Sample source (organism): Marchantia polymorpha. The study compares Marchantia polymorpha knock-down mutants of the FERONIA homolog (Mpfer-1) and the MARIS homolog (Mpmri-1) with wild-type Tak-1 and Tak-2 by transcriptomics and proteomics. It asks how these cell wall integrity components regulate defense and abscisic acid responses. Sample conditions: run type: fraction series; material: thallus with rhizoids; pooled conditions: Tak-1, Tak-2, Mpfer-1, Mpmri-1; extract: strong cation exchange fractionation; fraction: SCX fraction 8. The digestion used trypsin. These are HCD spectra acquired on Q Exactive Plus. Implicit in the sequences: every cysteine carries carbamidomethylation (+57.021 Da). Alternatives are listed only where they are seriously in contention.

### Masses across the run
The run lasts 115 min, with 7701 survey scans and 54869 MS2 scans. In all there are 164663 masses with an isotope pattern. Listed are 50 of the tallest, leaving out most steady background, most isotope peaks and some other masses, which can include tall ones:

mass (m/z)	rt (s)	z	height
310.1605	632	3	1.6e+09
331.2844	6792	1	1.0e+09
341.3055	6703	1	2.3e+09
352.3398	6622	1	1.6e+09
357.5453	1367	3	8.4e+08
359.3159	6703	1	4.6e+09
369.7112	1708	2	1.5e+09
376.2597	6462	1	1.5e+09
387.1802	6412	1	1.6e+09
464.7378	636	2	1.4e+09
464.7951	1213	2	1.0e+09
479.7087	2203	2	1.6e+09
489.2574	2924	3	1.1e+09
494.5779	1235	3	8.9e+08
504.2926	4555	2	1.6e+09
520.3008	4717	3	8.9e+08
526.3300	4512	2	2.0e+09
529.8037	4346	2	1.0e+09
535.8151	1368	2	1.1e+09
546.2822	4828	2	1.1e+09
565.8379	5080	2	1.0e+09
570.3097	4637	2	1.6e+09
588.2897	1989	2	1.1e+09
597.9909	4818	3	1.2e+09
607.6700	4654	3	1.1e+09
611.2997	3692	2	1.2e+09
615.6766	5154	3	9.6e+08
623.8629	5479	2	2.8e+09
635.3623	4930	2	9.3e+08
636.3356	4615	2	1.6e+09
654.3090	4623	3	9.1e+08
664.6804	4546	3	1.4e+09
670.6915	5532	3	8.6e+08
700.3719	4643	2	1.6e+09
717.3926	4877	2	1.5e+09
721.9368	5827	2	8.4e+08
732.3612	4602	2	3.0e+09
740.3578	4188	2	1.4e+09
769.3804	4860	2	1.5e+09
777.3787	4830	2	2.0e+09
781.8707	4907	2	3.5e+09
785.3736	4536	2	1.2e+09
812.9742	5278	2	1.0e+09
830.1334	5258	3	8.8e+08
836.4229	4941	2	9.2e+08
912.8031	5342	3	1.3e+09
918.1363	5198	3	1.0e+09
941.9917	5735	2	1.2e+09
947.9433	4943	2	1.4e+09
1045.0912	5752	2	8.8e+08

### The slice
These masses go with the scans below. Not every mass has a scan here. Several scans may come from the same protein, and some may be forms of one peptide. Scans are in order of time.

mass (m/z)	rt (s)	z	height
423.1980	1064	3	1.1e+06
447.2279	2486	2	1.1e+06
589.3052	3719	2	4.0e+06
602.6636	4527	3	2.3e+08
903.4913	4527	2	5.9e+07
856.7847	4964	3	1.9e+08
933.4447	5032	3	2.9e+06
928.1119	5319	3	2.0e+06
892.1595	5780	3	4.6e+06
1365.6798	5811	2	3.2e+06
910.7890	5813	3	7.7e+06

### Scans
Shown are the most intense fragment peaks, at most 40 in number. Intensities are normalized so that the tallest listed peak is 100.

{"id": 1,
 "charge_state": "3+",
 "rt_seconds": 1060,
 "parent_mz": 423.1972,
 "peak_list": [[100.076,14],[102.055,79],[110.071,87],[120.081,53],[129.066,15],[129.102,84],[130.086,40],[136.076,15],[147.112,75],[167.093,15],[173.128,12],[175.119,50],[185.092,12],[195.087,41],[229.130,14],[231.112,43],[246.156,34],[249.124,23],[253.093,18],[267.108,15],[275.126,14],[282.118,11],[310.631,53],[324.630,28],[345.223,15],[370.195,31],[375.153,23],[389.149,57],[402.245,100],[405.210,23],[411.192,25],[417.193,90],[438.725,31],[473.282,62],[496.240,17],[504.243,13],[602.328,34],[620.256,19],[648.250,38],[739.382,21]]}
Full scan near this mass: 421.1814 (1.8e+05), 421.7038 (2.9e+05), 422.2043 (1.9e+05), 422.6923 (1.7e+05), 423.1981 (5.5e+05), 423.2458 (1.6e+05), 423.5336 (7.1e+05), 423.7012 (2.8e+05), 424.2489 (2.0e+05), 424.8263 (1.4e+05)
Peptide candidates:
#1 EFDHHEAGVAR | near certain
From: FAD dependent oxidoreductase domain-containing protein (AXG93_3545s1080, A0A176VVW4)
Peaks accounted for: 402.245 y4; 417.193 prec-H2O(3+); 110.071 Imm-H; 102.055 a1; 473.282 y5; 389.149 b6-H2O(2+); 120.081 Imm-F; 175.119 y1; 648.250 b5-H2O; 246.156 y2; 602.328 y6; 370.195 y7(2+); 438.725 y8(2+); 324.630 b5-H2O(2+); 249.124 a2; 739.382 y7; 253.093 internal DH; 496.240 y9(2+); 345.223 y3; 129.066 internal AG; 267.108 internal HE; 229.130 y2-NH3; 275.126 internal HH

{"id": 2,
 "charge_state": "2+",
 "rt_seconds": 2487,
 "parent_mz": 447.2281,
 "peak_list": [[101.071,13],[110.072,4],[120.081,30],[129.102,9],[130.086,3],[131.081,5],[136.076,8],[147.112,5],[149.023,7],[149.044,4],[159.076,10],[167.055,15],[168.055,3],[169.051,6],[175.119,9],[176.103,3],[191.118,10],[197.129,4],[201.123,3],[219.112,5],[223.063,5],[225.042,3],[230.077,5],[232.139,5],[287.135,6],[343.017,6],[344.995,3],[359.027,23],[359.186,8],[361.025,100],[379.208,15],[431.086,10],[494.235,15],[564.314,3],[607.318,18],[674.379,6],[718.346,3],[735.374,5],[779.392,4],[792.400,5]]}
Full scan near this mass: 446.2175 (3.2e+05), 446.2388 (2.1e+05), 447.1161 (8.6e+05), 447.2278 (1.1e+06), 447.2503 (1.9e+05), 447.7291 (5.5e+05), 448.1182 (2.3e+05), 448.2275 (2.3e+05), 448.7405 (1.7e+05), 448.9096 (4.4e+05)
Peptide candidates:
#1 TGQLDFGR | near certain
From: FAD dependent oxidoreductase domain-containing protein (AXG93_3545s1080, A0A176VVW4)
Peaks accounted for: 120.081 Imm-F; 607.318 y5; 494.235 y4; 379.208 y3; 101.071 Imm-Q; 159.076 b2; 175.119 y1; 359.186 y6-H2O(2+); 287.135 b3; 232.139 y2; 792.400 y7; 131.081 a2; 735.374 y6; 718.346 y6-NH3

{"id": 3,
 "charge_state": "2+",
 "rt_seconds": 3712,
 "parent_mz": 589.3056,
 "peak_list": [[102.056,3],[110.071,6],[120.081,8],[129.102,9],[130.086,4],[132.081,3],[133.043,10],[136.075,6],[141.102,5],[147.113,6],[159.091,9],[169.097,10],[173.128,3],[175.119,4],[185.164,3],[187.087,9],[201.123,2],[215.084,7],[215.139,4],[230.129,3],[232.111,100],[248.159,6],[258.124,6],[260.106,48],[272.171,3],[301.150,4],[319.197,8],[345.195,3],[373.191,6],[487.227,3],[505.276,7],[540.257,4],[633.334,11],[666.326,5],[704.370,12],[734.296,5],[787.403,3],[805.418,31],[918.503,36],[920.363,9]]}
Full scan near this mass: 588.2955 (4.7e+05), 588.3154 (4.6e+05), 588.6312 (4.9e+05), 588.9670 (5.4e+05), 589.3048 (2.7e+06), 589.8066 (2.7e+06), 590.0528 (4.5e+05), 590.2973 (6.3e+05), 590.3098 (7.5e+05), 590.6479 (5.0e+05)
Peptide candidates:
#1 CVITAGAWATK | near certain
From: FAD dependent oxidoreductase domain-containing protein (AXG93_3545s1080, A0A176VVW4)
Peaks accounted for: 232.111 a2; 260.106 b2; 918.503 y9; 805.418 y8; 704.370 y7; 633.334 y6; 133.043 a1; 159.091 Imm-W; 129.102 y1-H2O; 319.197 y3; 505.276 y4; 248.159 y2; 258.124 internal AW; 373.191 b3; 147.113 y1; 301.150 internal TAGA; 130.086 y1-NH3; 215.139 internal IT; 230.129 internal AW-CO; 787.403 y8-H2O; 345.195 a3

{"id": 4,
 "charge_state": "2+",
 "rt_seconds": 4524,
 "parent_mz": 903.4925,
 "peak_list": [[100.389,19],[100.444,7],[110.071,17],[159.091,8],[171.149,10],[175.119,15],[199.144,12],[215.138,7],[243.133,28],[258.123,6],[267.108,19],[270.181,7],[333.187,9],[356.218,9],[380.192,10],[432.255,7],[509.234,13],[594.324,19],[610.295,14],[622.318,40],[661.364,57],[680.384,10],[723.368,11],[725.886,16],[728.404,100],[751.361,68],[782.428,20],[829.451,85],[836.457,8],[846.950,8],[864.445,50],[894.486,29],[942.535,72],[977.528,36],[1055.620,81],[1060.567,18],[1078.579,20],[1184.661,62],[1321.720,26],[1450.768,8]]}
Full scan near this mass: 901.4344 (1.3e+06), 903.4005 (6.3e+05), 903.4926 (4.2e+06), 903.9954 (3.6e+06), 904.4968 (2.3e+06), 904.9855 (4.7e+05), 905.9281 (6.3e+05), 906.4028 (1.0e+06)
Peptide candidates:
#1 LEIEHELLTPAQVSAR | near certain
From: FAD dependent oxidoreductase domain-containing protein (AXG93_3545s1080, A0A176VVW4)
Peaks accounted for: 728.404 y7; 829.451 y8; 1055.620 y10; 942.535 y9; 751.361 b6; 1184.661 y11; 661.364 y12(2+); 864.445 b7; 622.318 b5; 977.528 b8; 894.486 prec-H2O(2+); 243.133 b2; 1321.720 y12; 1078.579 b9; 782.428 y14(2+); 594.324 a5; 267.108 internal EH; 1060.567 b9-H2O; 110.071 Imm-H; 725.886 y13(2+); 175.119 y1; 509.234 internal EIEH; 723.368 a6; 380.192 internal IEH; 333.187 y3; 356.218 b3; 846.950 y15(2+); 1450.768 y13; 215.138 a2; 432.255 y4

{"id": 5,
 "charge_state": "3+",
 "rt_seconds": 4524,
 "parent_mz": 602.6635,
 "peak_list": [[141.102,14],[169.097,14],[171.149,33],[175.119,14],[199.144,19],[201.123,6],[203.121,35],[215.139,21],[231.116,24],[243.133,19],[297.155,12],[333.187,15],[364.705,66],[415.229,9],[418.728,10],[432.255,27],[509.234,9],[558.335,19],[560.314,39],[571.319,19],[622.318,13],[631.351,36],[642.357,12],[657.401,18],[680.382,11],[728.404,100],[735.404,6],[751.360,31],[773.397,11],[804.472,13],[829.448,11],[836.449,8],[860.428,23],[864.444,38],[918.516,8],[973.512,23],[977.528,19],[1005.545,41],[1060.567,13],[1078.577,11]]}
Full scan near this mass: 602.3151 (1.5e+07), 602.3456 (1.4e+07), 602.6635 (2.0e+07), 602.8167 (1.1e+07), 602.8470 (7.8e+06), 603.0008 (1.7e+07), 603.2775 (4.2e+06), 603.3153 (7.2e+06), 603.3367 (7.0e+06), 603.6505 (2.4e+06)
The same neutral mass as scan 4, in a different charge state and at about the same time. Recurring here: that scan's b7, b8, b9, y1, y3, y4, y7 and y8.
Peptide candidates:
#1 LEIEHELLTPAQVSAR | near certain
From: FAD dependent oxidoreductase domain-containing protein (AXG93_3545s1080, A0A176VVW4)
Peaks accounted for: 728.404 y7; 364.705 y7(2+); 560.314 y5; 864.444 b7; 631.351 y6; 751.360 b6; 432.255 y4; 215.139 a2; 243.133 b2; 977.528 b8; 333.187 y3; 169.097 internal PA; 141.102 internal PA-CO; 175.119 y1; 622.318 b5; 1060.567 b9-H2O; 297.155 internal PAQ; 829.448 y8; 1078.577 b9; 415.229 y8(2+); 509.234 internal EIEH; 836.449 a7
Likely interfering peptide: MVLSMAPGLER (2+, m/z 602.31): 231.116 b2; 571.319 y5; 642.357 y6; 773.397 y7; 860.428 y8; 973.512 y9

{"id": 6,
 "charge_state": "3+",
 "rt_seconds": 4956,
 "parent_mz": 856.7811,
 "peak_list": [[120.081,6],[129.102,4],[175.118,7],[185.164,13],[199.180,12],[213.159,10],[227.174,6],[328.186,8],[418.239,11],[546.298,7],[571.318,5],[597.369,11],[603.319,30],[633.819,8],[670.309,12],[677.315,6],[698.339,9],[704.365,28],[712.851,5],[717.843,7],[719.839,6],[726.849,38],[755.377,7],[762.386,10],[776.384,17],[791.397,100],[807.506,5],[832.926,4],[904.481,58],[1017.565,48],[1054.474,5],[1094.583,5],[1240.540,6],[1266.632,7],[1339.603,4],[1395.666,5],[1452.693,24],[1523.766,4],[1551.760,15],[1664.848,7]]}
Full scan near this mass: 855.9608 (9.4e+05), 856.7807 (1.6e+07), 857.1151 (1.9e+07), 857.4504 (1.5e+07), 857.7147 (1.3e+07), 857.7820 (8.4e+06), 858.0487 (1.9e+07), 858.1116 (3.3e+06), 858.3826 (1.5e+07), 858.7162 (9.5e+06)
Peptide candidates:
#1 VLDIRPLGDDGDEGVLISTGQGSVR | near certain
From: FAD dependent oxidoreductase domain-containing protein (AXG93_3545s1080, A0A176VVW4)
Peaks accounted for: 791.397 y8; 904.481 y9; 1017.565 y10; 726.849 b14(2+); 603.319 y6; 704.365 y7; 1452.693 b14; 776.384 b15(2+); 1551.760 b15; 185.164 a2; 199.180 internal LI-CO; 597.369 b5; 418.239 y4; 213.159 b2; 698.339 b13(2+); 633.819 b12(2+); 328.186 b3; 717.843 b14-H2O(2+); 1664.848 b16; 1266.632 b12; 175.118 y1; 546.298 y5; 227.174 internal LI; 1094.583 b10; 1395.666 b13; 807.506 b7; 832.926 b16(2+); 1523.766 a15

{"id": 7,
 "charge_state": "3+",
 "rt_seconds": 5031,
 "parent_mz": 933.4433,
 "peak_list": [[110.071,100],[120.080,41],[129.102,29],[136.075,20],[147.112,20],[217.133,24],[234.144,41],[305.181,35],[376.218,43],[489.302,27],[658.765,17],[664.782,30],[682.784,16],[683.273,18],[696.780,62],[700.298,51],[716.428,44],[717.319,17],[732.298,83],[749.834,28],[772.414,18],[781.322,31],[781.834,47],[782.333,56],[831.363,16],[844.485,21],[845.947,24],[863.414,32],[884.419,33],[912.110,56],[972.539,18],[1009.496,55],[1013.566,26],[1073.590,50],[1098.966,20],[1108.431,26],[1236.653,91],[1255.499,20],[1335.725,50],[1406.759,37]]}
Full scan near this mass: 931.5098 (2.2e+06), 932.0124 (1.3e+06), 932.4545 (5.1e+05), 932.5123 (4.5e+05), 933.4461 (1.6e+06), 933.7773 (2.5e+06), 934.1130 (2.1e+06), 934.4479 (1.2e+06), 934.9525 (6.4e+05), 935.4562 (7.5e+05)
Peptide candidates:
#1 FPM[Oxidation]M[Oxidation]ELPDDFHAVYTQQGGILAASK | near certain
From: FAD dependent oxidoreductase domain-containing protein (AXG93_3545s1080, A0A176VVW4)
Peaks accounted for: 110.071 Imm-H; 1236.653 y12; 732.298 b12(2+); 696.780 b11(2+); 912.110 prec-CH4SO(3+); 782.333 b13(2+) isotope; 1009.496 y19(2+); 1335.725 y13; 1073.590 y11; 781.834 b13(2+); 716.428 y8; 376.218 y4; 234.144 y2; 120.080 Imm-F; 1406.759 y14; 305.181 y3; 884.419 y24(3+); 781.322 b6; 129.102 y1-H2O; 489.302 y5; 1108.431 b9; 217.133 a2; 845.947 y16(2+); 844.485 y9; 147.112 y1; 1098.966 b19(2+); 1255.499 b10; 136.075 Imm-Y; 683.273 internal PDDFHA; 772.414 y15(2+); 972.539 y10

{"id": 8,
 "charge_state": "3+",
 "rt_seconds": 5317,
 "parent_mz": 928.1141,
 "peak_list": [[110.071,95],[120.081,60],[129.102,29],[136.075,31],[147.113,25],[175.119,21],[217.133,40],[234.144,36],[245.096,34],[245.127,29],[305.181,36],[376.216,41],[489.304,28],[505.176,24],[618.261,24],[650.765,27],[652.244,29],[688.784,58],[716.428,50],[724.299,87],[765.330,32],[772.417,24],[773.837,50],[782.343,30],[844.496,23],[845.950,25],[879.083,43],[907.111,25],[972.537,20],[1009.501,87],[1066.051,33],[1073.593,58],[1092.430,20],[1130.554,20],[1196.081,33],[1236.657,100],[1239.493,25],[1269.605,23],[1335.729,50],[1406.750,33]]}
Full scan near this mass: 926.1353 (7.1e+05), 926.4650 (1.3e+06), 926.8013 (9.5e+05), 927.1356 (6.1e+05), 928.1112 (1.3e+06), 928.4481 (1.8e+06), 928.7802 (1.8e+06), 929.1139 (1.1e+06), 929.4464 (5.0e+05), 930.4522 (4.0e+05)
Against scan 7, this peptide measures about 15.99 Da lighter. The peaks in common include scan 7's y10, y11, y12, y13, y14, y15(2+), y16(2+) and y19(2+). Shifted by that mass, divided by the ion's charge: scan 7's b6 to 765.330, b9 to 1092.430, b10 to 1239.493, b11(2+) to 688.784, b12(2+) to 724.299.
Peptide candidates:
#1 FPM[Oxidation]MELPDDFHAVYTQQGGILAASK | very likely
#2 FPMM[Oxidation]ELPDDFHAVYTQQGGILAASK | long shot
Positional isomers that this scan does not fully resolve.
From: FAD dependent oxidoreductase domain-containing protein (AXG93_3545s1080, A0A176VVW4)
Peaks accounted for under the best match: 1236.657 y12; 110.071 Imm-H; 1009.501 y19(2+); 724.299 b12(2+); 120.081 Imm-F; 688.784 b11(2+); 1073.593 y11; 716.428 y8; 773.837 b13(2+); 1335.729 y13; 879.083 y24(3+); 376.216 y4; 217.133 a2; 305.181 y3; 234.144 y2; 245.096 internal PM[Oxidation]; 1066.051 y20(2+); 1196.081 y22(2+); 1406.750 y14; 765.330 b6; 136.075 Imm-Y; 245.127 b2; 129.102 y1-H2O; 652.244 b5; 489.304 y5; 845.950 y16(2+); 1239.493 b10; 147.113 y1; 772.417 y15(2+); 618.261 internal PM[Oxidation]MEL; 505.176 internal PM[Oxidation]ME; 1269.605 y23(2+); 844.496 y9; 972.537 y10; 1092.430 b9; 1130.554 y21(2+)

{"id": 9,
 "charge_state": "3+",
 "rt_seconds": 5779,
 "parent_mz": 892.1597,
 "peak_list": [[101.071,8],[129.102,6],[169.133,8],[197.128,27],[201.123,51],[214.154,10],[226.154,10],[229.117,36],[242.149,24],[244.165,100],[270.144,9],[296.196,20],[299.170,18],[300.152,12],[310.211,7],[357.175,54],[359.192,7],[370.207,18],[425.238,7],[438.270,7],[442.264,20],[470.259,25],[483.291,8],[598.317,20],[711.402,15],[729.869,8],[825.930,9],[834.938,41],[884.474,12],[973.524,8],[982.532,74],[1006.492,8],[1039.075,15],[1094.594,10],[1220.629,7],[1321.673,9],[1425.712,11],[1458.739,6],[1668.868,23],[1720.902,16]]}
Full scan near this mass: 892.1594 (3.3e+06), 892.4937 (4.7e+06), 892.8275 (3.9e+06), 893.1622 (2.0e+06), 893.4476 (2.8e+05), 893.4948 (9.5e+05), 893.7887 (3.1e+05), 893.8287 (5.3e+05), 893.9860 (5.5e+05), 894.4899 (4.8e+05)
Peptide candidates:
#1 DIAGLQIPVVPLHTTIAYWQVDPK | near certain
From: FAD dependent oxidoreductase domain-containing protein (AXG93_3545s1080, A0A176VVW4)
Peaks accounted for: 244.165 y2; 982.532 y17(2+); 357.175 b4; 201.123 a2; 834.938 y14(2+); 229.117 b2; 197.128 internal PV; 470.259 b5; 242.149 internal LQ; 1668.868 y14; 598.317 b6; 296.196 internal PVV; 442.264 a5; 370.207 internal AGLQ; 299.170 internal GLQ; 1039.075 y18(2+); 711.402 b7; 884.474 y15(2+); 300.152 b3; 1094.594 y19-NH3(2+); 226.154 y2-H2O; 214.154 internal LQ-CO; 1321.673 y11; 825.930 y14-H2O(2+); 1006.492 y8; 729.869 y12(2+); 101.071 Imm-Q; 973.524 y17-H2O(2+); 169.133 internal PV-CO; 438.270 internal QIPV; 359.192 y3; 1220.629 y10; 310.211 internal IPV; 129.102 y1-H2O; 1458.739 y12

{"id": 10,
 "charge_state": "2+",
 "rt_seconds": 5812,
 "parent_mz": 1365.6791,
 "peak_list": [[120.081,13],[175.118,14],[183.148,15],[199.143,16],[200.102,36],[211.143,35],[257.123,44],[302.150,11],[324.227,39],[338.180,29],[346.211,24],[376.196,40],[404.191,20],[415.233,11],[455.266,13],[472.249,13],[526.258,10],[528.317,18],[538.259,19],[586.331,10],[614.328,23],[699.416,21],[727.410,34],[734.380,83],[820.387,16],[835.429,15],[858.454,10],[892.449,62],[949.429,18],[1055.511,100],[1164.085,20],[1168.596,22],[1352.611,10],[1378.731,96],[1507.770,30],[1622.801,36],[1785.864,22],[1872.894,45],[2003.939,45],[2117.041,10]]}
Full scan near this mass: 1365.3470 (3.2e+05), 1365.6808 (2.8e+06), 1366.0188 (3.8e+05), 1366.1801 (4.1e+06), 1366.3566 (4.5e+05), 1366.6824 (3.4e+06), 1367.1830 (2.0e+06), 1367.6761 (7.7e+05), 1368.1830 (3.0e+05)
Peptide candidates:
#1 AQGFPLIMSYDEPLIYGTPVAEYR | near certain
From: FAD dependent oxidoreductase domain-containing protein (AXG93_3545s1080, A0A176VVW4)
Peaks accounted for: 1055.511 y9; 1378.731 y12; 734.380 y6; 892.449 y8; 2003.939 y17; 1872.894 y16; 257.123 b3; 376.196 a4; 324.227 internal PLI; 1622.801 y14; 200.102 b2; 211.143 internal PL; 727.410 b7; 1507.770 y13; 338.180 y2; 614.328 b6; 1785.864 y15; 1168.596 y10; 699.416 a7; 1164.085 y20(2+); 404.191 b4; 538.259 y4; 183.148 internal PL-CO; 835.429 y7; 175.118 y1; 120.081 Imm-F; 455.266 internal PLIM; 415.233 internal GFPL; 302.150 internal GFP; 586.331 a6; 1352.611 b12; 858.454 b8

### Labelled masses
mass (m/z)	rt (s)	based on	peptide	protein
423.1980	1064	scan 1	EFDHHEAGVAR	FAD dependent oxidoreductase domain-containing protein (A0A176VVW4)
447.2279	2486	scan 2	TGQLDFGR	FAD dependent oxidoreductase domain-containing protein (A0A176VVW4)
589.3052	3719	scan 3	CVITAGAWATK	FAD dependent oxidoreductase domain-containing protein (A0A176VVW4)
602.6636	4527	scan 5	LEIEHELLTPAQVSAR	FAD dependent oxidoreductase domain-containing protein (A0A176VVW4)
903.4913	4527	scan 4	LEIEHELLTPAQVSAR	FAD dependent oxidoreductase domain-containing protein (A0A176VVW4)
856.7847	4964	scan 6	VLDIRPLGDDGDEGVLISTGQGSVR	FAD dependent oxidoreductase domain-containing protein (A0A176VVW4)
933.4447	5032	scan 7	FPM[Oxidation]M[Oxidation]ELPDDFHAVYTQQGGILAASK	FAD dependent oxidoreductase domain-containing protein (A0A176VVW4)
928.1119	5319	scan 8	FPM[Oxidation]MELPDDFHAVYTQQGGILAASK (site uncertain)	FAD dependent oxidoreductase domain-containing protein (A0A176VVW4)
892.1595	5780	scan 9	DIAGLQIPVVPLHTTIAYWQVDPK	FAD dependent oxidoreductase domain-containing protein (A0A176VVW4)
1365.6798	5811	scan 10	AQGFPLIMSYDEPLIYGTPVAEYR	FAD dependent oxidoreductase domain-containing protein (A0A176VVW4)
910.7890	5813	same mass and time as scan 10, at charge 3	AQGFPLIMSYDEPLIYGTPVAEYR	FAD dependent oxidoreductase domain-containing protein (A0A176VVW4)

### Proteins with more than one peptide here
- Scans 1, 2, 3, 4, 5, 6, 7, 8, 9 and 10: 8 peptides of FAD dependent oxidoreductase domain-containing protein (AXG93_3545s1080, A0A176VVW4). These scans cover residues 26-36, 703-710, 726-766, 788-812, 816-826, 830-853 and 861-884 of its 1030 residues.